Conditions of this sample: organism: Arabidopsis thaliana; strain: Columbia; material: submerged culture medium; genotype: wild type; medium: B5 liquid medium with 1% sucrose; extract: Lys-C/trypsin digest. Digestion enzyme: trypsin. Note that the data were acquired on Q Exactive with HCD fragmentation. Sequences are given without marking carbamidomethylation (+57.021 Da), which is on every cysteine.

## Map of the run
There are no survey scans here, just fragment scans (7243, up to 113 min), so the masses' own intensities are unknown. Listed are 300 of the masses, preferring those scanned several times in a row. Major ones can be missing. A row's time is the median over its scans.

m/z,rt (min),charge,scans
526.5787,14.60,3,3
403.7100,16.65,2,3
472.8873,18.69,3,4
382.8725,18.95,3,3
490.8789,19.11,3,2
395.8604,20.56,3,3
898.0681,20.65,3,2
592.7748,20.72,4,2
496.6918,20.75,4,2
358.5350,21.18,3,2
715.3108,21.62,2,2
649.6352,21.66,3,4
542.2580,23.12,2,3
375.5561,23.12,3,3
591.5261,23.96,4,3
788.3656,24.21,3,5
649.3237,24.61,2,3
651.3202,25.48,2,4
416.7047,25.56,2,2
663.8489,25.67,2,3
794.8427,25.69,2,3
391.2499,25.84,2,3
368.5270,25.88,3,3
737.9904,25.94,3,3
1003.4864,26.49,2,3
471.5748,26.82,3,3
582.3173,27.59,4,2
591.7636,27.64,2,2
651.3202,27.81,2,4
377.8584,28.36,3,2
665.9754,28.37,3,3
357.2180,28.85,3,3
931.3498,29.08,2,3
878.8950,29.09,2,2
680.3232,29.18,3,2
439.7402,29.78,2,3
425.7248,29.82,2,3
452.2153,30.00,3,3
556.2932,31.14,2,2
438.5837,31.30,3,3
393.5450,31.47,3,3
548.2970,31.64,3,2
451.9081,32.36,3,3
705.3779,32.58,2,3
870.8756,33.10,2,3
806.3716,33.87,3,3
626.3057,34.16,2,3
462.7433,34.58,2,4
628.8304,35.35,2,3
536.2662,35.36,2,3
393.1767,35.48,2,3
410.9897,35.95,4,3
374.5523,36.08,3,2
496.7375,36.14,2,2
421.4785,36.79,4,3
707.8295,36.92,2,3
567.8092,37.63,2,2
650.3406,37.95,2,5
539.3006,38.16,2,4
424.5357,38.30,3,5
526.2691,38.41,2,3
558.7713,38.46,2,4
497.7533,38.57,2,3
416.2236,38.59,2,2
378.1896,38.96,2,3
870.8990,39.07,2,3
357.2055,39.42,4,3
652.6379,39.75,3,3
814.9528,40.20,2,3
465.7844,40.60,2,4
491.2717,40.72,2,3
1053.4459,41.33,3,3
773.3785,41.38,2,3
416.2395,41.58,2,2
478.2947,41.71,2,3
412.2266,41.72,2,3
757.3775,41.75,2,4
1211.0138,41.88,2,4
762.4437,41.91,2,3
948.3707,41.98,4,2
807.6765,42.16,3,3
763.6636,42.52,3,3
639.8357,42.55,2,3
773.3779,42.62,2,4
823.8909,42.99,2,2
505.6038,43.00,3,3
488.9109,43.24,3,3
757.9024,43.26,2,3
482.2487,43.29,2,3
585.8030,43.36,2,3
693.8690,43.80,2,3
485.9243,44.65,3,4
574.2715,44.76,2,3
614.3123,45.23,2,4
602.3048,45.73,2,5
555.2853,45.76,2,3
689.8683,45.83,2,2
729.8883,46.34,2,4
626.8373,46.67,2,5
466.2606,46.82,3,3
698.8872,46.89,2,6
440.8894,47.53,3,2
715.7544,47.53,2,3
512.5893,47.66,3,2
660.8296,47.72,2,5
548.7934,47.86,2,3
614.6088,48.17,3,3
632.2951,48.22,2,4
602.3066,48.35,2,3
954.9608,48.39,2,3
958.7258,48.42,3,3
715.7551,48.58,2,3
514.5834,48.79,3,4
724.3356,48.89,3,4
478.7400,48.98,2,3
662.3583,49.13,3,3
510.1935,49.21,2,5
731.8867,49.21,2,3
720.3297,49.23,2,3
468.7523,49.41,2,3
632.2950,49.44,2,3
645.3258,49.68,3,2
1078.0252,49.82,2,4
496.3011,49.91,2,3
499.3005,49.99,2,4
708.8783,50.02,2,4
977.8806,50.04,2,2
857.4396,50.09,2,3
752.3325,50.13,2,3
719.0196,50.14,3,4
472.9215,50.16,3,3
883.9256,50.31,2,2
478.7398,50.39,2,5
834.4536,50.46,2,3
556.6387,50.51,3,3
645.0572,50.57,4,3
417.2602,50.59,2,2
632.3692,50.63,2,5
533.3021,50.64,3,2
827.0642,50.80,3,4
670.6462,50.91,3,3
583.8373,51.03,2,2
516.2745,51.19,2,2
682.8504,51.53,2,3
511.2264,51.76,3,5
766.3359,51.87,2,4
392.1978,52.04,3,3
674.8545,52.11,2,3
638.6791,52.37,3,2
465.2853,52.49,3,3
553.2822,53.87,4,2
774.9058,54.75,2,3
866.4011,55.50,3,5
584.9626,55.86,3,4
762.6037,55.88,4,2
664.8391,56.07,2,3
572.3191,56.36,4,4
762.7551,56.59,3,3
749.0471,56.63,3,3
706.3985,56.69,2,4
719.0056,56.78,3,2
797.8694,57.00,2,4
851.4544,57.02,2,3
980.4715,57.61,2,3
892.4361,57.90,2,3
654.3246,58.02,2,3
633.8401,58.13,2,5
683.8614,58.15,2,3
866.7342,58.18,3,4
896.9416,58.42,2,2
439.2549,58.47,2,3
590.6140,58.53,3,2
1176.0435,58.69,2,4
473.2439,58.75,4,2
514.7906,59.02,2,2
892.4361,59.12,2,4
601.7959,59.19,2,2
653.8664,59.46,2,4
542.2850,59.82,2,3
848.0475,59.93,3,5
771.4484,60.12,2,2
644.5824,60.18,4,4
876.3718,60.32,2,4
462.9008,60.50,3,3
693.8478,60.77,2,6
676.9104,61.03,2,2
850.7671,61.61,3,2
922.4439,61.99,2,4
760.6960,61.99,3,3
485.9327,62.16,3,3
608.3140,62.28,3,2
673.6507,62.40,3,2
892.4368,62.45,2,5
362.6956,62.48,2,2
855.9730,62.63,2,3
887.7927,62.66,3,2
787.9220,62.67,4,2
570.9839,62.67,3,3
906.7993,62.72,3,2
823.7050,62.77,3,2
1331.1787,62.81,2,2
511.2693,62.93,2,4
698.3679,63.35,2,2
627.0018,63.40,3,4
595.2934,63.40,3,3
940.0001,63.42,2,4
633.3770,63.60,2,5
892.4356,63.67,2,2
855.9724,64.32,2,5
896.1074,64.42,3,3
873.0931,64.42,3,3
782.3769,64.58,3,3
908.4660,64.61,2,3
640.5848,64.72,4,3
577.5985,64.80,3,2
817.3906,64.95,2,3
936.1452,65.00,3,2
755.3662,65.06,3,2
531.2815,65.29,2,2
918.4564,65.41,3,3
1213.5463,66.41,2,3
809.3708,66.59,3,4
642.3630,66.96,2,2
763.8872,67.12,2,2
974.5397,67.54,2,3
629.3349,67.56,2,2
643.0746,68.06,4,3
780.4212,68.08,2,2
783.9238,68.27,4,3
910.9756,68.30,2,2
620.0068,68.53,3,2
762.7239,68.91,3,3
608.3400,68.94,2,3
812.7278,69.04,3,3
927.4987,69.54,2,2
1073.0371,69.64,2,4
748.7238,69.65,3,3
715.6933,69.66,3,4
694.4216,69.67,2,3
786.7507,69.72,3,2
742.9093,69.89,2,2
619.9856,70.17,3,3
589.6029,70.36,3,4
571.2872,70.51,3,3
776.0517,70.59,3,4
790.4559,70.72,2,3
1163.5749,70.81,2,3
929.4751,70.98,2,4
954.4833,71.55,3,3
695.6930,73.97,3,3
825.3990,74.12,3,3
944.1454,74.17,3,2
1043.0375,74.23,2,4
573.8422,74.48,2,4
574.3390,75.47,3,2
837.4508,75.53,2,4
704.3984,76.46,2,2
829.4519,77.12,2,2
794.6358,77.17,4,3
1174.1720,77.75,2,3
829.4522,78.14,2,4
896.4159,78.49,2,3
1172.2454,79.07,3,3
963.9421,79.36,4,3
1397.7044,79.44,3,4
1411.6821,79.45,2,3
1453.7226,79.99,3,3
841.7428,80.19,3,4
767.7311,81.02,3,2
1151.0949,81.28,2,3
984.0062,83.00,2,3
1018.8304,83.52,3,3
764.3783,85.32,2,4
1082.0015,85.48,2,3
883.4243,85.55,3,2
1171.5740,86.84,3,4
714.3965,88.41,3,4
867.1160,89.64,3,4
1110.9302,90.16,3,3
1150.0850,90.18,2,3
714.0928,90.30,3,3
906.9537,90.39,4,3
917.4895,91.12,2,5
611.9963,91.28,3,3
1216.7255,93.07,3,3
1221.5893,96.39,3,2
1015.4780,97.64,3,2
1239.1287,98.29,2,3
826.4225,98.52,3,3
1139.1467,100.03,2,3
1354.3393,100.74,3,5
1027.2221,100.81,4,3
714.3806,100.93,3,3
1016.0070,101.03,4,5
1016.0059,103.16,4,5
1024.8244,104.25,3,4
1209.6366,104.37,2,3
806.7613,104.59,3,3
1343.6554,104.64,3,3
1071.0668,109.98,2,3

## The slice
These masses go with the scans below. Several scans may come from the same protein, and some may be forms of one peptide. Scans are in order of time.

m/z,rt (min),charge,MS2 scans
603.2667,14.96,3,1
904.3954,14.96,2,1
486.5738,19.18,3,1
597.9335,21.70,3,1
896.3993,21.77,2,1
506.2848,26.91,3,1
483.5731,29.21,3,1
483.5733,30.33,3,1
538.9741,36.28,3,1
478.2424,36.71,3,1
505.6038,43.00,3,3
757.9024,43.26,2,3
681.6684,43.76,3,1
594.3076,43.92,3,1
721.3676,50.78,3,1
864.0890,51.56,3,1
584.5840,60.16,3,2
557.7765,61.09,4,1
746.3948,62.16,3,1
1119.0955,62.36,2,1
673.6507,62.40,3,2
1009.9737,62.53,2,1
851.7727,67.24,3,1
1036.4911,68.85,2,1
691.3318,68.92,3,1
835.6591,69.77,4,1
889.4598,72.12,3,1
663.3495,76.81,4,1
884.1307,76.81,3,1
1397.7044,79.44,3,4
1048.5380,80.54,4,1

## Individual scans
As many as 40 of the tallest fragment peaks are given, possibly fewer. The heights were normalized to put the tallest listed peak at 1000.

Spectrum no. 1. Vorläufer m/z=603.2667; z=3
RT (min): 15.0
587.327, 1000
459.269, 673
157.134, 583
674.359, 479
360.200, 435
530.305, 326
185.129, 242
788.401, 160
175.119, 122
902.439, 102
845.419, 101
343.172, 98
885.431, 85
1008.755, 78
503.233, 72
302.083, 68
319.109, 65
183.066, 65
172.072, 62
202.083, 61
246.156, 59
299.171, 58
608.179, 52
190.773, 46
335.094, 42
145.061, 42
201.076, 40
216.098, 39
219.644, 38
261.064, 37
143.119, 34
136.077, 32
Candidate: AINGM(+15.99)ECNGGNSGAVNAR
How sure: 0.99
Other contenders: none
Interpreted peaks:
  587.327 y6
  459.269 y4
  157.134 a2
  674.359 y7
  360.200 y3
  530.305 y5
  185.129 b2
  788.401 y8
  175.119 y1
  902.439 y10
  845.419 y9
  343.172 y3-NH3
  503.233 b5
  319.109 internal NGM(+15.99)
  172.072 internal NG
  202.083 internal NS
  246.156 y2
  299.171 b3
  145.061 internal SG
  216.098 internal SGA

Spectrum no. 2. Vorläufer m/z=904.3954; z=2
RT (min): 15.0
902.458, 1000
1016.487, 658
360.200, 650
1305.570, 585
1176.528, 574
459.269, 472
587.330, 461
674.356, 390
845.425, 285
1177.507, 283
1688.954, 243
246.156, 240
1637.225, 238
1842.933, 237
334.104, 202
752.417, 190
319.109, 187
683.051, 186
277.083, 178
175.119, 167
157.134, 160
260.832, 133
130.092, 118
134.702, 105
Same neutral mass as scan 1, at another charge and at about the same time. The peaks in common include scan 1's y1, y2, y3, y4, y6, y7, y9 and y10.
Candidate: AINGM(+15.99)ECNGGNSGAVNAR
How sure: 0.99
Other contenders: none
Interpreted peaks:
  902.458 y10
  1016.487 y11
  360.200 y3
  1305.570 y13
  1176.528 y12
  459.269 y4
  587.330 y6
  674.356 y7
  845.425 y9
  246.156 y2
  319.109 internal NGM(+15.99)
  277.083 internal M(+15.99)E
  175.119 y1
  157.134 a2

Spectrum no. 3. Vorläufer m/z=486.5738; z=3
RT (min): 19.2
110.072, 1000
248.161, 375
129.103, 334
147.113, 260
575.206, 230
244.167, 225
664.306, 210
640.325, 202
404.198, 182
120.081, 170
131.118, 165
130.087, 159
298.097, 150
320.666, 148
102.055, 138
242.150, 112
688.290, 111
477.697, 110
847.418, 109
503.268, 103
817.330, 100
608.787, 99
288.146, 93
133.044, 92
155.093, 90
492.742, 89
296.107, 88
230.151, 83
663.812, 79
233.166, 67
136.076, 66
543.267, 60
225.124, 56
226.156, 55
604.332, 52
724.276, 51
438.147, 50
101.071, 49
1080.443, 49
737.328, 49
Candidate: IQMTHDQIQDTK
How sure: 0.99
Other contenders: none
Interpreted peaks:
  110.072 H immonium
  248.161 y2
  129.103 y1-H2O
  147.113 y1
  664.306 y11-NH3(2+)
  130.087 y1-NH3
  242.150 b2
  847.418 y7
  608.787 y10(2+)
  492.742 y8(2+)
  230.151 y2-H2O
  663.812 y11-H2O(2+)
  543.267 y9(2+)
  225.124 b2-NH3
  604.332 y5
  101.071 Q immonium
Probably co-isolated: HCYNLEHVCPK (3+, m/z 486.22): y2 244.167, b2 298.097, y3 404.198, y4 503.268, b4 575.206, y5 640.325, b5 688.290, b6 817.330

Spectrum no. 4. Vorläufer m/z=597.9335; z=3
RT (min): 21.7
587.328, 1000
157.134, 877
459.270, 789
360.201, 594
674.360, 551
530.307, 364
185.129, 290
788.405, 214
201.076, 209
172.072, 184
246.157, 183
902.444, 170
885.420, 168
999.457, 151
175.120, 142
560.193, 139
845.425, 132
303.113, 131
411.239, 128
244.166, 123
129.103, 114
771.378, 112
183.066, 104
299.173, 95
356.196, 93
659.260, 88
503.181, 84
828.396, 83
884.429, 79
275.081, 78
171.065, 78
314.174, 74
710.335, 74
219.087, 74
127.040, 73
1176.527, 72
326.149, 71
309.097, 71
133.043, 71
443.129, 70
Compared with scan 2, this peptide measures about 16.00 Da lighter. Shared peaks include that scan's y2, y3, y4, y6, y7, y9, y10 and y12.
Candidate: AINGMECNGGNSGAVNAR
How sure: 0.99
Other contenders: none
Interpreted peaks:
  587.328 y6
  157.134 a2
  459.270 y4
  360.201 y3
  674.360 y7
  530.307 y5
  185.129 b2
  788.405 y8
  172.072 internal NG
  246.157 y2
  902.444 y10
  885.420 y10-NH3
  999.457 y11-NH3
  175.120 y1
  845.425 y9
  303.113 internal NGM
  771.378 y8-NH3
  299.173 b3
  356.196 b4
  828.396 y9-NH3
  884.429 y10-H2O
  275.081 internal CN
  1176.527 y12
  133.043 C(cam) immonium

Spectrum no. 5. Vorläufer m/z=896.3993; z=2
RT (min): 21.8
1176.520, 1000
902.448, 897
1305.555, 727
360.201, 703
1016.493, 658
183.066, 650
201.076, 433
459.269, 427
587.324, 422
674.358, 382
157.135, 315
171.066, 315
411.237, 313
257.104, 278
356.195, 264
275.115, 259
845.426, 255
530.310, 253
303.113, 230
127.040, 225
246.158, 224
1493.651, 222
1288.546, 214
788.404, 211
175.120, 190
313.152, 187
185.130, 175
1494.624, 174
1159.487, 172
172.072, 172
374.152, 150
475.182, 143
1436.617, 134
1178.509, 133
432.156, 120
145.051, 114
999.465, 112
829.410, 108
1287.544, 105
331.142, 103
Same neutral mass as scan 4, at another charge and at about the same time. Recurring here: that scan's y4, y5, y6, y7, y8, y9, y10 and y12.
Candidate: AINGMECNGGNSGAVNAR
How sure: 0.99
Other contenders: none
Interpreted peaks:
  1176.520 y12
  902.448 y10
  1305.555 y13
  360.201 y3
  1016.493 y11
  459.269 y4
  587.324 y6
  674.358 y7
  157.135 a2
  356.195 b4
  845.426 y9
  530.310 y5
  303.113 internal NGM
  246.158 y2
  1493.651 y15
  1288.546 y13-NH3
  788.404 y8
  175.120 y1
  185.130 b2
  1159.487 y12-NH3
  172.072 internal NG
  1436.617 y14
  432.156 internal NGME
  999.465 y11-NH3
  1287.544 y13-H2O

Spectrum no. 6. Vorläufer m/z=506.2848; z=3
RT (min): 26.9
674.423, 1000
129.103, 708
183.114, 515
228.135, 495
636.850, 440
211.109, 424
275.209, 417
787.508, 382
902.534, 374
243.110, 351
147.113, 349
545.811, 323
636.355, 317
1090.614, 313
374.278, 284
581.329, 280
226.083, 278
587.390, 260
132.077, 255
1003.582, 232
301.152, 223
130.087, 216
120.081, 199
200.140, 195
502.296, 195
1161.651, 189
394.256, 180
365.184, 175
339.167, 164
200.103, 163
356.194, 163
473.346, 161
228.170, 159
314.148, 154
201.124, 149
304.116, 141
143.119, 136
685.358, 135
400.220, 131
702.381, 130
Candidate: LNQASTDISNVVKK
How sure: 0.99
Other contenders: none
Interpreted peaks:
  674.423 y6
  129.103 y1-H2O
  183.114 internal IS-H2O
  228.135 b2
  636.850 y12-NH3(2+)
  211.109 b2-NH3
  275.209 y2
  787.508 y7
  902.534 y8
  243.110 internal NQ
  147.113 y1
  545.811 y10(2+)
  636.355 y12-H2O(2+)
  1090.614 y10
  374.278 y3
  581.329 y11(2+)
  587.390 y5
  1003.582 y9
  301.152 internal SNV
  130.087 y1-NH3
  200.140 a2
  502.296 y9(2+)
  1161.651 y11
  394.256 y7(2+)
  339.167 b3-NH3
  200.103 internal QA
  356.194 b3
  473.346 y4
  228.170 internal VK
  314.148 internal NQA
  201.124 internal IS
  304.116 internal STD
  400.220 internal SNVV
  702.381 y13(2+)

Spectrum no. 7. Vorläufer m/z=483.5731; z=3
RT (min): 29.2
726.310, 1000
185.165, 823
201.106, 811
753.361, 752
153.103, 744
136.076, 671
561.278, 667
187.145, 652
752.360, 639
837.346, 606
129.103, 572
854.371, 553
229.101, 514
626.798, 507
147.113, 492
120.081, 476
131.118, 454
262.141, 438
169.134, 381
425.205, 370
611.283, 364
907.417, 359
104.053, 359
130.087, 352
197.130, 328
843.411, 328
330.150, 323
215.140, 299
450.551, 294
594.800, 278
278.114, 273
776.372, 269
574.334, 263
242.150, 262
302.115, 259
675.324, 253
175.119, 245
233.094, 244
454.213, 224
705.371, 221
Candidate: VPMTIMNM(+15.99)RPDK
How sure: 0.95
Other contenders: none
Interpreted peaks:
  561.278 y9(2+)
  129.103 y1-H2O
  626.798 y10(2+)
  147.113 y1
  262.141 y2
  169.134 a2
  907.417 y7
  104.053 M immonium
  130.087 y1-NH3
  197.130 b2
  330.150 internal PMT
  450.551 y11(3+)
  594.800 y10-CH4SO(2+)
  776.372 y6
  675.324 y11(2+)
  454.213 y7(2+)

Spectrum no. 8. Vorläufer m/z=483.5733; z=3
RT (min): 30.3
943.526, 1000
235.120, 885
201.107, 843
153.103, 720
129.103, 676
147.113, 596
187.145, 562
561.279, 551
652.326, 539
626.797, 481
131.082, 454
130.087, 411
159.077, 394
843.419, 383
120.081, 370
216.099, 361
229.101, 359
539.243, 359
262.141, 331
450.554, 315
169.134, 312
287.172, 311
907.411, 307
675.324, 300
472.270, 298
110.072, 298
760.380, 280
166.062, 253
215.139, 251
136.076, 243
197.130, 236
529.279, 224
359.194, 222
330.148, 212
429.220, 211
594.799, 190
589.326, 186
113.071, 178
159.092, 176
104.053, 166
The same precursor as scan 7. A modification may sit on another residue here, which would move the fragments between the two sites. Shared peaks include that scan's b2, y1, y2, y7, y9(2+), y10(2+), y11(2+) and y11(3+).
Candidate: VPMTIM(+15.99)NMRPDK
How sure: 0.95
Other contenders: none
Interpreted peaks:
  129.103 y1-H2O
  147.113 y1
  561.279 y9(2+)
  626.797 y10(2+)
  130.087 y1-NH3
  843.419 y7-CH4SO
  262.141 y2
  450.554 y11(3+)
  169.134 a2
  907.411 y7
  675.324 y11(2+)
  760.380 y6
  197.130 b2
  529.279 y9-CH4SO(2+)
  359.194 y3
  330.148 internal PMT
  429.220 b4
  594.799 y10-CH4SO(2+)
  104.053 M immonium

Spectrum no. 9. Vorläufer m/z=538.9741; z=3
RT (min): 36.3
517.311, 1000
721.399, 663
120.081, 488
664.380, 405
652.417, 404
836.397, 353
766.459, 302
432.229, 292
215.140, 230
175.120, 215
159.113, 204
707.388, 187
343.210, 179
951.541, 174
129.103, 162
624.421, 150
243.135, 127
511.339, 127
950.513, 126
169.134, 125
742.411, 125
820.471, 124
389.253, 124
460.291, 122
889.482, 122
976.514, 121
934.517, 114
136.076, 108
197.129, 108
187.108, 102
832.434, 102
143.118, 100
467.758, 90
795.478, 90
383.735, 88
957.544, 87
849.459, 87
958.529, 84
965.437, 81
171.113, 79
Candidate: SVRPVLNQGFGATIR
How sure: 0.99
Other contenders: none
Interpreted peaks:
  517.311 y5
  721.399 y7
  120.081 F immonium
  664.380 y6
  652.417 b6
  766.459 b7
  215.140 internal TI
  175.120 y1
  159.113 a2
  343.210 b3
  951.541 b9
  624.421 a6
  169.134 internal PV-CO
  389.253 y3
  460.291 y4
  934.517 b9-NH3
  197.129 internal PV
  187.108 b2
  832.434 y8-NH3
  467.758 b9-NH3(2+)
  383.735 b7(2+)
  849.459 y8

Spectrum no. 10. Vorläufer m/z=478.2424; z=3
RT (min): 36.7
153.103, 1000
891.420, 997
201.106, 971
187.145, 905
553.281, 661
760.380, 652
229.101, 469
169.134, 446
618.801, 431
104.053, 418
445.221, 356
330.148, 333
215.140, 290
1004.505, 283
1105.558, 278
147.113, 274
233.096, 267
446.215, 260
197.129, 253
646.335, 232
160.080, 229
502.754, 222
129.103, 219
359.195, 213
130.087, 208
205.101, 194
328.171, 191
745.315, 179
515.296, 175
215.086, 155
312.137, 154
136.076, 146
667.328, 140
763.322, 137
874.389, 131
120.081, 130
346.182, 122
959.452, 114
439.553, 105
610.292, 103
Relative to scan 7, the neutral mass is about 15.99 Da lighter. Shared peaks include scan 7's b2 and y1. Shifted by that mass, divided by the ion's charge: scan 7's y6 to 760.380, y7 to 891.420, y7(2+) to 446.215, y9(2+) to 553.281, y10(2+) to 618.801.
Candidate: VPMTIMNMRPDK
How sure: 0.99
Other contenders: none
Interpreted peaks:
  891.420 y7
  201.106 internal PM-CO
  187.145 internal TI-CO
  553.281 y9(2+)
  760.380 y6
  229.101 internal PM
  169.134 a2
  618.801 y10(2+)
  104.053 M immonium
  445.221 y11(3+)
  330.148 internal PMT
  215.140 internal TI
  1004.505 y8
  1105.558 y9
  147.113 y1
  233.096 internal MT
  446.215 y7(2+)
  197.129 b2
  646.335 y5
  502.754 y8(2+)
  129.103 y1-H2O
  359.195 y3
  130.087 y1-NH3
  205.101 internal MT-CO
  328.171 b3
  515.296 y4
  215.086 internal MT-H2O
  312.137 internal PMT-H2O
  667.328 y11(2+)
  874.389 y7-NH3
  346.182 internal MTI
  610.292 y10-NH3(2+)

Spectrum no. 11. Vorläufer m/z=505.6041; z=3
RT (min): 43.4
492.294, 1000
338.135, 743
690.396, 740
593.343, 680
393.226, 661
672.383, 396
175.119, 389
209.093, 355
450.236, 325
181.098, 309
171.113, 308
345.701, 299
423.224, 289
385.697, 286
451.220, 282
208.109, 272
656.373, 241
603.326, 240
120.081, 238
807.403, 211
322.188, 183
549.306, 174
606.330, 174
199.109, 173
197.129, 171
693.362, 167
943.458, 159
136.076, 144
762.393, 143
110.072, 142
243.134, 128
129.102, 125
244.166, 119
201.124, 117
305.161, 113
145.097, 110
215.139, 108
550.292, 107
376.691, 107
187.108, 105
Candidate: QPELVGSNPTVAFR
How sure: 0.90
Other contenders: none
Interpreted peaks:
  492.294 y4
  338.135 b3-NH3
  690.396 y6
  593.343 y5
  393.226 y3
  672.383 y6-H2O
  175.119 y1
  209.093 b2-NH3
  450.236 b4-H2O
  181.098 internal PT-H2O
  171.113 internal VA
  345.701 y6(2+)
  451.220 b4-NH3
  208.109 b2-H2O
  120.081 F immonium
  807.403 b8-H2O
  322.188 y2
  549.306 b5-H2O
  606.330 b6-H2O
  199.109 internal PT
  693.362 b7-H2O
  243.134 internal EL
  201.124 internal TV
  305.161 y2-NH3
  215.139 internal EL-CO
  550.292 b5-NH3

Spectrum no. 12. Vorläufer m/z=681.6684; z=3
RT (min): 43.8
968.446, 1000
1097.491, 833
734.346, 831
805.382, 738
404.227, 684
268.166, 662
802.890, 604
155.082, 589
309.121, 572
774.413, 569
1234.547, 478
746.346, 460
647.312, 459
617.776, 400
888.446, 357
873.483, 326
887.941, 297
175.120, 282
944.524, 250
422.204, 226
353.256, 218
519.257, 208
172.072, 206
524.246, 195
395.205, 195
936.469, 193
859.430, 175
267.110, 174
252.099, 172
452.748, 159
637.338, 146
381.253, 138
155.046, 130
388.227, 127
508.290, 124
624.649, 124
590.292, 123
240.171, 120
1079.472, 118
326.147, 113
Candidate: GNPGLIGSIHEYASGADASAR
How sure: 0.99
Other contenders: none
Interpreted peaks:
  968.446 y10
  1097.491 y11
  734.346 y8
  805.382 y9
  404.227 y4
  268.166 internal PGL
  802.890 y16(2+)
  155.082 internal PG
  309.121 b4-NH3
  1234.547 y12
  746.346 y15(2+)
  647.312 y7
  617.776 y12(2+)
  888.446 y18(2+) M+1
  887.941 y18(2+)
  175.120 y1
  422.204 b5-NH3
  519.257 y5
  172.072 b2
  395.205 internal GSIH
  936.469 y19(2+)
  859.430 y17(2+)
  267.110 internal HE
  252.099 b3-NH3
  381.253 internal PGLI
  155.046 b2-NH3
  624.649 y19(3+)
  590.292 y6
  1079.472 y11-H2O
  326.147 b4

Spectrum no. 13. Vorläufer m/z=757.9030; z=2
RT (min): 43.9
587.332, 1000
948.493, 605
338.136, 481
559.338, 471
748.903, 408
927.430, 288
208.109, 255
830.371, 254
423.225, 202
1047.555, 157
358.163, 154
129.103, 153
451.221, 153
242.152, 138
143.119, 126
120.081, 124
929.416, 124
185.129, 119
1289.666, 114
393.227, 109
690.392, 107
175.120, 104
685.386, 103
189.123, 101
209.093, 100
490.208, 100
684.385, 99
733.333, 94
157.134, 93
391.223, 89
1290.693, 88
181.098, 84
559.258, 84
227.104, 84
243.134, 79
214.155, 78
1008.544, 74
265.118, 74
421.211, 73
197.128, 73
Same neutral mass as scan 11, at another charge. Shared peaks include that scan's y1, y3 and y6.
Candidate: QPELVGSNPTVAFR
How sure: 0.90
Other contenders: none
Interpreted peaks:
  948.493 y9
  338.136 b3-NH3
  748.903 precursor-H2O(2+)
  208.109 b2-H2O
  1047.555 y10
  451.221 b4-NH3
  120.081 F immonium
  1289.666 y12
  393.227 y3
  690.392 y6
  175.120 y1
  209.093 b2-NH3

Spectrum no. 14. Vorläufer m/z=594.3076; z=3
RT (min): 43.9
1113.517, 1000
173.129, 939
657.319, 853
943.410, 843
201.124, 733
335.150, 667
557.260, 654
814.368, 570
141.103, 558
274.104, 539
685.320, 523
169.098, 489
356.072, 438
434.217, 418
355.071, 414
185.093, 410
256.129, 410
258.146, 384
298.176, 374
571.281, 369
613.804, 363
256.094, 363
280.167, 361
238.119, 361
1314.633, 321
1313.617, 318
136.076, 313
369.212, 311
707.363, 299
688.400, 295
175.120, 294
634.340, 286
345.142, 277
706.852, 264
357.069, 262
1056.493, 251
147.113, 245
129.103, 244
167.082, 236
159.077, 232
Candidate: APSLVSLGLEENHVCR
How sure: 0.99
Other contenders: none
Interpreted peaks:
  1113.517 y9
  173.129 internal SL-CO
  657.319 y11(2+)
  943.410 y7
  201.124 internal SL
  335.150 y2
  557.260 y9(2+)
  814.368 y6
  141.103 a2
  685.320 y5
  169.098 b2
  434.217 y3
  185.093 internal PS
  256.129 b3
  258.146 internal SLG
  298.176 internal PSL
  571.281 y4
  613.804 y10(2+)
  280.167 internal PSL-H2O
  238.119 b3-H2O
  1313.617 y11
  369.212 b4
  175.120 y1
  706.852 y12(2+)
  1056.493 y8
  167.082 internal PS-H2O

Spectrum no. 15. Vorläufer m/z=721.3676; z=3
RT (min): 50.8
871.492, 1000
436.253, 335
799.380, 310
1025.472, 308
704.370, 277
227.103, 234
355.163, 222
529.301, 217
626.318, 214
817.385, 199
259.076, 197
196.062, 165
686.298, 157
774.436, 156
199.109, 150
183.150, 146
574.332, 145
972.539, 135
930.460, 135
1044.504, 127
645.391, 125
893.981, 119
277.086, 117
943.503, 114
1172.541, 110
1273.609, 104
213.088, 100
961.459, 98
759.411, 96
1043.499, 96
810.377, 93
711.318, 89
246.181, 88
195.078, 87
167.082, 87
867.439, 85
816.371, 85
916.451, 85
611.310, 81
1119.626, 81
Candidate: EM(+15.99)VGDRLPEFTPEQSALVK
How sure: 0.99
Other contenders: none
Interpreted peaks:
  871.492 y8
  436.253 y8(2+)
  799.380 b7-H2O
  1025.472 b9-H2O
  227.103 internal PE
  355.163 internal PEQ
  626.318 internal PEQSAL
  817.385 b7
  259.076 b2-H2O
  686.298 b6-H2O
  774.436 y7
  199.109 internal TP
  972.539 y9
  645.391 y6
  893.981 y16(2+)
  277.086 b2
  943.503 y17(2+)
  1172.541 b10-H2O
  1273.609 b11-H2O
  213.088 b2-CH4SO
  1043.499 b9
  246.181 y2
  1119.626 y10

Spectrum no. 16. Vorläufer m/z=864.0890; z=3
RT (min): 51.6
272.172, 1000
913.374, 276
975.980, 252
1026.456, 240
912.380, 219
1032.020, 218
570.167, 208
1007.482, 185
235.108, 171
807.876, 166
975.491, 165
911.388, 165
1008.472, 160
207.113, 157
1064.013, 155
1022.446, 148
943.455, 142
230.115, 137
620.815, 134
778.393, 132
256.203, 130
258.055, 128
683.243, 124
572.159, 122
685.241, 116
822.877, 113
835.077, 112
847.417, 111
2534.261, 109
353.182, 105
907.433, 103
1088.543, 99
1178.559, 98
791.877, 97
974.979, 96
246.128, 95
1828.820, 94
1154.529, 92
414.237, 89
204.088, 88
Candidate: YATQLQQLQEM(+15.99)GFYDRAENIR
How sure: 0.90
Other contenders: none
Interpreted peaks:
  1032.020 y17-CH4SO(2+)
  1007.482 y16(2+)
  235.108 b2
  207.113 a2
  1064.013 y17(2+)
  943.455 y15(2+)
  620.815 y10(2+)
  822.877 y13(2+)
  1178.559 y19(2+)

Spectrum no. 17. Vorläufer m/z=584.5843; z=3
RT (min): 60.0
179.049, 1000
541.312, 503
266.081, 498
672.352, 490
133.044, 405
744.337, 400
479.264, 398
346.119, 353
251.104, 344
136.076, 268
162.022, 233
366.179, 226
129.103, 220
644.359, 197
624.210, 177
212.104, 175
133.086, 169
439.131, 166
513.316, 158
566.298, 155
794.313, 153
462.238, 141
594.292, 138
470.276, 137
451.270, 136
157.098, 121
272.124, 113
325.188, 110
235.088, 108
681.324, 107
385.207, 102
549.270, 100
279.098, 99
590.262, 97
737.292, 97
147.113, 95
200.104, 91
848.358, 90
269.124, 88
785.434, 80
Candidate: DYCGQLGVDPGPNLSC
How sure: 0.99
Other contenders: none
Interpreted peaks:
  179.049 y1
  266.081 y2
  133.044 C(cam) immonium
  744.337 y7
  479.264 internal PGPNL
  346.119 internal CGQ
  251.104 a2
  136.076 Y immonium
  366.179 internal PGPN
  624.210 b5
  439.131 b3
  566.298 internal PGPNLS
  794.313 b7
  272.124 internal GVD
  325.188 internal PNL
  385.207 internal LGVD
  279.098 b2
  590.262 y5
  737.292 b6
  269.124 internal GPN
Probably co-isolated: REIAAMLAQFSHESGSFCYK (4+, m/z 583.78): y1 147.113, b4 470.276, b5 541.312, b6 672.352, b7 785.434, y7 848.358

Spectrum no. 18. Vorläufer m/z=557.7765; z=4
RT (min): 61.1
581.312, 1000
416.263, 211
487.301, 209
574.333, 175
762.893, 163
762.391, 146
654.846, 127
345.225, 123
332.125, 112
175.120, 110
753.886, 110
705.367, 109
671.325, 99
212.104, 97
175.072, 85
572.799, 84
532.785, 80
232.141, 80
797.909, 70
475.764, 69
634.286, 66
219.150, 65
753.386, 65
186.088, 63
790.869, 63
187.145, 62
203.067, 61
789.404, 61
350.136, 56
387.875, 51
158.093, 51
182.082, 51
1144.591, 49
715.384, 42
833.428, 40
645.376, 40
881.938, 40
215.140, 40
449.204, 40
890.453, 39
Candidate: DSFVNAANTFPNFANSVTRR
How sure: 0.99
Other contenders: none
Interpreted peaks:
  581.312 y10(2+)
  762.893 y13(2+) M+1
  762.391 y13(2+)
  654.846 y11(2+)
  332.125 b3-H2O
  175.120 y1
  753.886 y13-H2O(2+) M+1
  705.367 y12(2+)
  212.104 internal PN
  175.072 a2
  572.799 y10-NH3(2+)
  532.785 y9(2+)
  797.909 y14(2+)
  475.764 y8(2+)
  634.286 b6
  753.386 y13-H2O(2+)
  186.088 internal NA
  203.067 b2
  789.404 y14-NH3(2+)
  350.136 b3
  387.875 y10(3+)
  158.093 y1-NH3
  1144.591 y10-NH3
  715.384 y6-NH3
  833.428 y15(2+)
  881.938 y16-NH3(2+)
  449.204 b4
  890.453 y16(2+)

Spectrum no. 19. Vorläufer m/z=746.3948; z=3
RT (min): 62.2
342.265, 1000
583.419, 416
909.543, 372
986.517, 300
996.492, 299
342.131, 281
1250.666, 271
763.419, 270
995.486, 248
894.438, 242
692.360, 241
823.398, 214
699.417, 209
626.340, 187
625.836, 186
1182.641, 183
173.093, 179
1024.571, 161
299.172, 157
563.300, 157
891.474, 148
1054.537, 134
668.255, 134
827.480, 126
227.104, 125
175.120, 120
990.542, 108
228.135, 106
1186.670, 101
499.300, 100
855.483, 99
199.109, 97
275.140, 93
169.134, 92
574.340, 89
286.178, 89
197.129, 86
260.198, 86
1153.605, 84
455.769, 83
Candidate: AVQVQNLAYPEDPNDPLLLK
How sure: 0.90
Other contenders: none
Interpreted peaks:
  583.419 y5
  909.543 y8
  342.131 internal PED
  1250.666 y11
  626.340 y11(2+) M+1
  625.836 y11(2+)
  1024.571 y9
  299.172 b3
  668.255 internal PEDPND
  260.198 y2
  1153.605 y10
Probably co-isolated: TALVLYHGMPVYQSLQM(+15.99)LR (3+, m/z 746.06): b2 173.093, y1 175.120, b3 286.178, y4 563.300, y6 763.419, y7 891.474, b9 986.517, y8 1054.537, b11 1182.641

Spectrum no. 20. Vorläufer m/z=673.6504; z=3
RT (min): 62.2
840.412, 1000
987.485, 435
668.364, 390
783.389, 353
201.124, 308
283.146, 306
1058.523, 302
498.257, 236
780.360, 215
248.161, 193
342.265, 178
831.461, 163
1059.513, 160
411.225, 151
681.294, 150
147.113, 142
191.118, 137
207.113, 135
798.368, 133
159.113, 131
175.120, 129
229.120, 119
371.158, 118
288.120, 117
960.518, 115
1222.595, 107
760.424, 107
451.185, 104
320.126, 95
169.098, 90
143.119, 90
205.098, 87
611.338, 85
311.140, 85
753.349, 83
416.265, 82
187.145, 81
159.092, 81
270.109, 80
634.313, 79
Candidate: FYTGETVYAFGDGLSYTK
How sure: 0.99
Other contenders: none
Interpreted peaks:
  840.412 y8
  987.485 y9
  668.364 y6
  783.389 y7
  201.124 internal TV
  283.146 a2
  1058.523 y10
  498.257 y4
  780.360 b7-H2O
  248.161 y2
  411.225 y3
  681.294 b6-H2O
  147.113 y1
  798.368 b7
  288.120 internal TGE
  451.185 internal YTGE
  320.126 internal FGD
  205.098 internal FG
  611.338 y5
  311.140 b2
  270.109 internal TGE-H2O

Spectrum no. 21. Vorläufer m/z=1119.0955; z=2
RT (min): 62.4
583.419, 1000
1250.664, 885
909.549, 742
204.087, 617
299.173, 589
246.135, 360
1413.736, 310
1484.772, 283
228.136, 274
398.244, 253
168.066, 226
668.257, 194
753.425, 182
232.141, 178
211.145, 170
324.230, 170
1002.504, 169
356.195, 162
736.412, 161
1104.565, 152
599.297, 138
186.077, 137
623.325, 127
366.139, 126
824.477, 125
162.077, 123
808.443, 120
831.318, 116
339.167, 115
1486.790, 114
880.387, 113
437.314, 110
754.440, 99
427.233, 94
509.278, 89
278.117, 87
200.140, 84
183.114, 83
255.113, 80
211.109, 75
The same neutral mass as scan 19, in a different charge state and at about the same time. The peaks in common include that scan's b3, y5, y8 and y11.
Candidate: AVQVQNLAYPEDPNDPLLLK
How sure: 0.90
Other contenders: none
Interpreted peaks:
  583.419 y5
  1250.664 y11
  909.549 y8
  299.173 b3
  1413.736 y12
  1484.772 y13
  228.136 internal VQ
  398.244 b4
  668.257 internal PEDPND
  753.425 b7
  211.145 internal PL
  324.230 internal PLL
  356.195 internal QVQ
  736.412 b7-NH3
  623.325 b6-NH3
  824.477 b8
  437.314 internal PLLL
  427.233 internal QNLA
  509.278 b5-NH3
  200.140 internal VQ-CO

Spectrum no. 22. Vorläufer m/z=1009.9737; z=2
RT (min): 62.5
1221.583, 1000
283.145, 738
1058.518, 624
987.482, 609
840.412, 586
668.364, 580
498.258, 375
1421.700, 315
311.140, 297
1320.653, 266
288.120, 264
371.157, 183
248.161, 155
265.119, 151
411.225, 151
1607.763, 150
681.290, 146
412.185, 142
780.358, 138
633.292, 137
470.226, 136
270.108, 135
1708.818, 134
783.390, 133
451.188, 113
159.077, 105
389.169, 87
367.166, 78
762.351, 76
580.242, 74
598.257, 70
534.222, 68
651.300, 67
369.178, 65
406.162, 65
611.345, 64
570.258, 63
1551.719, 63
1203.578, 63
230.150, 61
The same neutral mass as scan 20, at another charge and at about the same time. Recurring here: that scan's y3, y4, y5, y6, y7, y8, y9 and y10.
Candidate: FYTGETVYAFGDGLSYTK
How sure: 0.99
Other contenders: none
Interpreted peaks:
  1221.583 y11
  283.145 a2
  1058.518 y10
  987.482 y9
  840.412 y8
  668.364 y6
  498.258 y4
  1421.700 y13
  311.140 b2
  1320.653 y12
  288.120 internal TGE
  248.161 y2
  265.119 internal YT
  411.225 y3
  1607.763 y15
  681.290 b6-H2O
  412.185 b3
  780.358 b7-H2O
  270.108 internal TGE-H2O
  1708.818 y16
  783.390 y7
  159.077 internal TG
  389.169 internal TGET
  580.242 b5-H2O
  598.257 b5
  611.345 y5
  570.258 a5
  1203.578 y11-H2O
  230.150 y2-H2O

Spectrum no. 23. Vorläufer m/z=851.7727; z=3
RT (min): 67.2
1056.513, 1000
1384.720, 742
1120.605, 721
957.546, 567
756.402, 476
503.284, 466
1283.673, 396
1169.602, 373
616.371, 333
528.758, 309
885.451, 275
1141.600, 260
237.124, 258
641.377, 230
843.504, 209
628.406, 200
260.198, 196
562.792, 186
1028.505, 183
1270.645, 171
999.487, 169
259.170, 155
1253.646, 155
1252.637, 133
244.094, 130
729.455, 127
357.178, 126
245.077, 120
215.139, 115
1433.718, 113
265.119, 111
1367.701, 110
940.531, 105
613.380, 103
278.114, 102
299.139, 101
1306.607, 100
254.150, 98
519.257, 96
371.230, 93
Candidate: GRLTGGVDENGITYYNNLINELK
How sure: 0.99
Other contenders: none
Interpreted peaks:
  1056.513 b11
  1384.720 y11
  1120.605 y9
  957.546 y8
  756.402 b8
  503.284 y4
  1283.673 y10
  1169.602 b12
  616.371 y5
  528.758 b11(2+)
  885.451 b9
  1141.600 a12
  237.124 internal TY-CO
  641.377 b7
  843.504 y7
  260.198 y2
  1270.645 b13
  999.487 b10
  1253.646 b13-H2O M+1
  1252.637 b13-H2O
  244.094 internal EN
  729.455 y6
  357.178 internal INE
  245.077 internal DE
  215.139 internal LT
  1433.718 b14
  265.119 internal TY
  1367.701 y11-NH3
  940.531 y8-NH3
  613.380 a7
  278.114 internal YN
  371.230 y3-H2O

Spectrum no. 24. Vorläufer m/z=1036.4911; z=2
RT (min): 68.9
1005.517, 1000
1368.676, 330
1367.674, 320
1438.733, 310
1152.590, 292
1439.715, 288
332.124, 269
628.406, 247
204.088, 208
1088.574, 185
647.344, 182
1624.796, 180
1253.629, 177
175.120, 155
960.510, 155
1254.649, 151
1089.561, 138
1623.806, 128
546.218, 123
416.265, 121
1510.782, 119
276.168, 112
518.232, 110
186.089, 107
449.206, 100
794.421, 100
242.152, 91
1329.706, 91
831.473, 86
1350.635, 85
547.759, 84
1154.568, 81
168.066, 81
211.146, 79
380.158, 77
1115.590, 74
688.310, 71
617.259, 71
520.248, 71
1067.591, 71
Candidate: DSFVNAANTFPNFANSVTR
How sure: 0.99
Other contenders: none
Interpreted peaks:
  1005.517 y9
  1368.676 y12 M+1
  1367.674 y12
  1438.733 y13
  1152.590 y10
  332.124 b3-H2O
  647.344 y6
  1624.796 y15 M+1
  1253.629 y11
  175.120 y1
  1623.806 y15
  546.218 b5-NH3
  276.168 y2
  186.089 internal NA
  449.206 b4
  794.421 y7
  1350.635 y12-NH3
  688.310 b7-NH3
  617.259 b6-NH3

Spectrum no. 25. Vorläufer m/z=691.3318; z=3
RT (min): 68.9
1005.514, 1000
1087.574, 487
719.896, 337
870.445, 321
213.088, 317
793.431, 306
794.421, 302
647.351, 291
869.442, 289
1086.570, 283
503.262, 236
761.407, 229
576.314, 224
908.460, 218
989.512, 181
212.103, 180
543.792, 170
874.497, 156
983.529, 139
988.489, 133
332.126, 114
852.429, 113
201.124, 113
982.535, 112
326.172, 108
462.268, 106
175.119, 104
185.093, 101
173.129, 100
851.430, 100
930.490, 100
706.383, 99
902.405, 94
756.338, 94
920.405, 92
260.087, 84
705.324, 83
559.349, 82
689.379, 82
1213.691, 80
The same neutral mass as scan 24, in a different charge state and at about the same time. Recurring here: scan 24's y1, y6, y7 and y9.
Candidate: DSFVNAANTFPNFANSVTR
How sure: 0.99
Other contenders: none
Interpreted peaks:
  1005.514 y9
  794.421 y7
  647.351 y6
  503.262 y9(2+)
  576.314 y5
  908.460 y8
  988.489 y9-NH3
  332.126 b3-H2O
  462.268 y4
  175.119 y1
  902.405 b9-H2O
  920.405 b9
  705.324 b7
Probably co-isolated: KFETLSYLPDLSDVELAK (3+, m/z 690.03): y5 559.349, b6 706.383, y7 761.407, b7 869.442, y8 874.497, b8 982.535, y10 1086.570

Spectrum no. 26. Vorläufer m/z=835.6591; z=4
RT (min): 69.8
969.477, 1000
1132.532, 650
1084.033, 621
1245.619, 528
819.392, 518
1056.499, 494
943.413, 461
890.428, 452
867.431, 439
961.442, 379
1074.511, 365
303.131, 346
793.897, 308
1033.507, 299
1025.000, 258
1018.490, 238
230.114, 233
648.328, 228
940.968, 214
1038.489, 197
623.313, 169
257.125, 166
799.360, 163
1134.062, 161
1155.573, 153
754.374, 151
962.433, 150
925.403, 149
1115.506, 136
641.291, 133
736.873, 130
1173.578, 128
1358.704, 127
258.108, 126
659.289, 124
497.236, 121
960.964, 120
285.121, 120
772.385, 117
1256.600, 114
Candidate: GSGTP(+15.99)TGGSVGSIVTQGFFNNIINQAGNGCAGKR
How sure: 0.35
Other contenders: none
Interpreted peaks:
  969.477 y18(2+)
  1132.532 y11
  1084.033 y20(2+)
  1245.619 y12
  819.392 y8
  1056.499 b13-H2O
  943.413 b12-H2O
  890.428 y9
  867.431 y16(2+)
  1074.511 b13
  303.131 b4
  793.897 y15(2+)
  1033.507 y19(2+)
  1025.000 y19-NH3(2+)
  1018.490 y10
  230.114 internal TQ
  648.328 y6
  940.968 y17(2+)
  623.313 y12(2+)
  257.125 internal QAG
  799.360 b10-H2O
  1155.573 b14-H2O
  1115.506 y11-NH3
  736.873 y14(2+)
  1173.578 b14
  1358.704 y13
  960.964 y18-NH3(2+)
  285.121 b4-H2O

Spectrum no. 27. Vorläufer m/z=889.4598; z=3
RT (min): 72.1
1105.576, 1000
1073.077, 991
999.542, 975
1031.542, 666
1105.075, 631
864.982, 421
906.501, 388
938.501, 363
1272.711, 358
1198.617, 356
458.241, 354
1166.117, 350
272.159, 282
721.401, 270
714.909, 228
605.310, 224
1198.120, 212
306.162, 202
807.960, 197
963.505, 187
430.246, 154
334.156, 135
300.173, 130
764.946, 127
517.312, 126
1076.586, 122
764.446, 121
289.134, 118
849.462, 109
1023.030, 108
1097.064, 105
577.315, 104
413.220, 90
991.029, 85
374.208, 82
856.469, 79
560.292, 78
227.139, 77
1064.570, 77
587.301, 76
Compared with scan 9, this peptide measures about 1051.46 Da heavier. Shared peaks include that scan's y5, y7 and y8.
Candidate: TGLWFWM(+15.99)NSVRPVLNQGFGATIR
How sure: 0.99
Other contenders: none
Interpreted peaks:
  1105.576 y19(2+) M+1
  1073.077 y19-CH4SO(2+)
  999.542 y18-CH4SO(2+)
  1031.542 y18(2+)
  1105.075 y19(2+)
  864.982 y16(2+)
  906.501 y17-CH4SO(2+)
  938.501 y17(2+)
  1272.711 y12
  1198.617 y20(2+) M+1
  458.241 b4
  1166.117 y20-CH4SO(2+)
  272.159 b3
  721.401 y7
  714.909 y13(2+)
  605.310 b5
  1198.120 y20(2+)
  306.162 internal WF-CO
  807.960 y15(2+)
  963.505 y9
  430.246 a4
  334.156 internal WF
  300.173 internal LW
  764.946 y14(2+) M+1
  517.312 y5
  1076.586 y10
  764.446 y14(2+)
  849.462 y8
  1023.030 y18-NH3(2+)
  577.315 a5
  856.469 y16-NH3(2+)
  587.301 b5-H2O

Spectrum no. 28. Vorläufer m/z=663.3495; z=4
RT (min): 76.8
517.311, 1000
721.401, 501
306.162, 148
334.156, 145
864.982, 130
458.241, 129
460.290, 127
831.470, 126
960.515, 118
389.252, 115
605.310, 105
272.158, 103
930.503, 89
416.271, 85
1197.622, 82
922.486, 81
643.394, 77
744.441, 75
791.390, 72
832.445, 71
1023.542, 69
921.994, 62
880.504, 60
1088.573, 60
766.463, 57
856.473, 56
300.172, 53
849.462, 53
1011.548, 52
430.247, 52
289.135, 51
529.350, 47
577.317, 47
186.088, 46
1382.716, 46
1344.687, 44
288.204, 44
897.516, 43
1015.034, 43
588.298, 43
Compared with scan 27, the neutral mass is about 15.99 Da lighter. Shared peaks include that scan's b3, b4, b5, y5, y7, y8 and y16(2+). Moved by the same mass, divided by the ion's charge: that scan's y17(2+) to 930.503, y18(2+) to 1023.542.
Candidate: TGLWFWMNSVRPVLNQGFGATIR
How sure: 0.99
Other contenders: none
Interpreted peaks:
  517.311 y5
  721.401 y7
  306.162 internal WF-CO
  334.156 internal WF
  864.982 y16(2+)
  458.241 b4
  460.290 y4
  389.252 y3
  605.310 b5
  272.158 b3
  930.503 y17(2+)
  791.390 b6
  1023.542 y18(2+)
  921.994 y17-NH3(2+)
  1088.573 y19-NH3(2+)
  856.473 y16-NH3(2+)
  300.172 internal LW
  849.462 y8
  430.247 a4
  577.317 a5
  186.088 internal QG
  288.204 y2
  1015.034 y18-NH3(2+)

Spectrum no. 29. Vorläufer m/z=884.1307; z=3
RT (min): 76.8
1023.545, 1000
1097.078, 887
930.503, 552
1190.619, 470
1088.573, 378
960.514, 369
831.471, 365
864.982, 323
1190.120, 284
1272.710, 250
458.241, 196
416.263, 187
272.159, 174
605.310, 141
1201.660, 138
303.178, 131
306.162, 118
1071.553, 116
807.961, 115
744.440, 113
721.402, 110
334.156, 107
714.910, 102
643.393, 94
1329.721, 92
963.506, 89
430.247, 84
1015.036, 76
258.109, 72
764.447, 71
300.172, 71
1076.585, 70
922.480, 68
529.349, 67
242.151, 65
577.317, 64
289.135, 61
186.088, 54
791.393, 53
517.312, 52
The same neutral mass as scan 28, at another charge and at about the same time. Shared peaks include scan 28's b4, b5, b6, y5, y7, y16(2+), y17(2+) and y18(2+).
Candidate: TGLWFWMNSVRPVLNQGFGATIR
How sure: 0.99
Other contenders: none
Interpreted peaks:
  1023.545 y18(2+)
  1097.078 y19(2+)
  930.503 y17(2+)
  1190.619 y20(2+) M+1
  1088.573 y19-NH3(2+)
  864.982 y16(2+)
  1190.120 y20(2+)
  1272.710 y12
  458.241 b4
  272.159 b3
  605.310 b5
  306.162 internal WF-CO
  807.961 y15(2+)
  721.402 y7
  334.156 internal WF
  714.910 y13(2+)
  963.506 y9
  430.247 a4
  1015.036 y18-NH3(2+)
  764.447 y14(2+)
  300.172 internal LW
  1076.585 y10
  577.317 a5
  186.088 internal QG
  791.393 b6
  517.312 y5

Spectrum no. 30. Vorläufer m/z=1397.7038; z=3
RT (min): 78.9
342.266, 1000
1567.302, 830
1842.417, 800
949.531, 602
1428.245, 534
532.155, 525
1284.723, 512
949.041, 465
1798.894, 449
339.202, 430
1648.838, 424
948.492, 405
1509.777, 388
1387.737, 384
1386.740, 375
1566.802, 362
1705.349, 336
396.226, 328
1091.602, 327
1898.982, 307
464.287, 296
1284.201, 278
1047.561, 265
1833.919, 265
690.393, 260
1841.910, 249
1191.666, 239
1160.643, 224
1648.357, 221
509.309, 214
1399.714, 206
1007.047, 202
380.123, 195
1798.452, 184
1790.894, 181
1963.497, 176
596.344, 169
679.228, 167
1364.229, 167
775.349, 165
Relative to scan 13, this peptide measures about 2676.30 Da heavier. Recurring here: scan 13's y6, y9 and y10.
Candidate: GPIQLSWNYNYGACGQSLGLDLLRQPELVGSNPTVAFR
How sure: 0.99
Other contenders: none
Interpreted peaks:
  1567.302 y29(2+) M+1
  1842.417 y33(2+) M+1
  1428.245 y27(2+)
  949.041 y17(2+)
  339.202 internal PIQ
  948.492 y9
  1509.777 y28(2+)
  1387.737 y13 M+1
  1386.740 y13
  1566.802 y29(2+)
  1705.349 y31(2+)
  396.226 b4
  1091.602 y20(2+)
  1284.201 y24(2+)
  1047.561 y10
  690.393 y6
  1841.910 y33(2+)
  1191.666 y22(2+)
  1160.643 y11
  509.309 b5
  1790.894 b33-H2O(2+)
  596.344 b6
  1364.229 y25(2+)

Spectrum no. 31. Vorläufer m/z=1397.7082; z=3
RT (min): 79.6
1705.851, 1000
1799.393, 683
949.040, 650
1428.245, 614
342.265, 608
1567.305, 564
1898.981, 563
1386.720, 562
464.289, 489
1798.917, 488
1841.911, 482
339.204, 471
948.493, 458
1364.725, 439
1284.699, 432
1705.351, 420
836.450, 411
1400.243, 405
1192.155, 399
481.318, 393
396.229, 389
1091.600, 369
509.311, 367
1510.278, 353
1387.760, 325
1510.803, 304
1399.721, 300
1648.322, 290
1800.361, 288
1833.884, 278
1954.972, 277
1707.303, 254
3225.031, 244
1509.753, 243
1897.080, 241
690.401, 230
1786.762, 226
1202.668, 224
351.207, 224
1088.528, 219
The same precursor as scan 30. The peaks in common include that scan's y9, y13, y17(2+), y20(2+), y27(2+), y28(2+), y31(2+) and y33(2+).
Candidate: GPIQLSWNYNYGACGQSLGLDLLRQPELVGSNPTVAFR
How sure: 0.90
Other contenders: none
Interpreted peaks:
  1705.851 y31(2+) M+1
  949.040 y17(2+)
  1428.245 y27(2+)
  1386.720 y13
  1841.911 y33(2+)
  339.204 internal PIQ
  948.493 y9
  1705.351 y31(2+)
  396.229 b4
  1091.600 y20(2+)
  509.311 b5
  1399.721 y26(2+)
  1648.322 y30(2+)
  1509.753 y28(2+)
  1897.080 y17
  690.401 y6

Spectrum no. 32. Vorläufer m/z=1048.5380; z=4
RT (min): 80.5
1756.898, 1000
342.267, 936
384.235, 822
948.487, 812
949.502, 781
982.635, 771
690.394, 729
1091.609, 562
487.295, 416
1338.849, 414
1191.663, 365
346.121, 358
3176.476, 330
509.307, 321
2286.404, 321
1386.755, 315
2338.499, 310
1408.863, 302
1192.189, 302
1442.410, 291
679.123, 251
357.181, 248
The same neutral mass as scan 31, at another charge. Recurring here: scan 31's b5, y6, y9 and y20(2+).
Candidate: GPIQLSWNYNYGACGQSLGLDLLRQPELVGSNPTVAFR
How sure: 0.60
Other contenders: none
Interpreted peaks:
  948.487 y9
  690.394 y6
  1091.609 y20(2+)
  1191.663 y22(2+)
  346.121 internal CGQ
  509.307 b5
  1386.755 y13

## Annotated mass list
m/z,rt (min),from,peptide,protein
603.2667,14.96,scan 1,AINGM(+15.99)ECNGGNSGAVNAR,At2g43590
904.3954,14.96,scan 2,AINGM(+15.99)ECNGGNSGAVNAR,At2g43590
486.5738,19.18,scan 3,IQMTHDQIQDTK,hopAH2-1
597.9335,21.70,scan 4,AINGMECNGGNSGAVNAR,At2g43590
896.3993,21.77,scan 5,AINGMECNGGNSGAVNAR,At2g43590
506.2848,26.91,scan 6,LNQASTDISNVVKK,hopAH2-1
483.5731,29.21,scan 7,VPMTIMNM(+15.99)RPDK,BXL4
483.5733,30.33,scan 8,VPMTIM(+15.99)NMRPDK,BXL4
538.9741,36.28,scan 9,SVRPVLNQGFGATIR,At2g43590 (or a close relative)
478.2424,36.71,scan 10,VPMTIMNMRPDK,BXL4
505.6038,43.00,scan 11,QPELVGSNPTVAFR,At2g43590
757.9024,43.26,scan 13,QPELVGSNPTVAFR,At2g43590
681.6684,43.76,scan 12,GNPGLIGSIHEYASGADASAR,hopAH2-1
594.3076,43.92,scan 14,APSLVSLGLEENHVCR,BXL4
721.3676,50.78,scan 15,EM(+15.99)VGDRLPEFTPEQSALVK,TGG4
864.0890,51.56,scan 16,YATQLQQLQEM(+15.99)GFYDRAENIR,DSK2B
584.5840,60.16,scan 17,DYCGQLGVDPGPNLSC,At2g43590
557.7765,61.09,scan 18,DSFVNAANTFPNFANSVTRR,At2g43590
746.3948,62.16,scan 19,AVQVQNLAYPEDPNDPLLLK,BFRUCT4
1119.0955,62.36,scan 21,AVQVQNLAYPEDPNDPLLLK,BFRUCT4
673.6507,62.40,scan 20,FYTGETVYAFGDGLSYTK,BXL4
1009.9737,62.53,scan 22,FYTGETVYAFGDGLSYTK,BXL4
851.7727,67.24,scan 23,GRLTGGVDENGITYYNNLINELK,TGG4 (or a close relative)
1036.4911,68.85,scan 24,DSFVNAANTFPNFANSVTR,At2g43590
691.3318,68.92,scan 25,DSFVNAANTFPNFANSVTR,At2g43590
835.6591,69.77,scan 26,GSGTP(+15.99)TGGSVGSIVTQGFFNNIINQAGNGCAGKR (only a guess),"At2g43590, if the peptide is right"
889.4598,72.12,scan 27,TGLWFWM(+15.99)NSVRPVLNQGFGATIR,At2g43590
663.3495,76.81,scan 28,TGLWFWMNSVRPVLNQGFGATIR,At2g43590
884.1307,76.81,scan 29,TGLWFWMNSVRPVLNQGFGATIR,At2g43590
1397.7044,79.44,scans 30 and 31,GPIQLSWNYNYGACGQSLGLDLLRQPELVGSNPTVAFR,At2g43590
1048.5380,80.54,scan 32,GPIQLSWNYNYGACGQSLGLDLLRQPELVGSNPTVAFR (uncertain),"At2g43590, if the peptide is right"

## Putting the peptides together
- Scans 1, 2, 4, 5, 9, 11, 13, 17, 18, 24, 25, 27, 28, 29, 30 and 31: 8 peptides of Endochitinase At2g43590 (At2g43590, O24658, Arabidopsis thaliana). These scans cover residues 97-116, 165-243 and 249-264 of its 264 residues. 1 of the peptides could also come from a close relative. Scans 26 and 32 may belong here too.
- Scans 3, 6 and 12: 3 peptides of Type III effector HopAH2-1 (hopAH2-1, Q87ZY0, Pseudomonas syringae). These scans cover residues 165-176, 216-229 and 305-325 of its 404 residues.
- Scans 7, 8, 10, 14, 20 and 22: 3 peptides of Beta-D-xylosidase 4 (BXL4, Q9FLG1, Arabidopsis thaliana). These scans cover residues 605-616, 627-644 and 652-667 of its 784 residues.
- Scans 15 and 23: 2 peptides of Myrosinase 4 (TGG4, Q8GRX1, Arabidopsis thaliana). These scans cover residues 131-153 and 322-340 of its 511 residues. 1 of the peptides could also come from a close relative.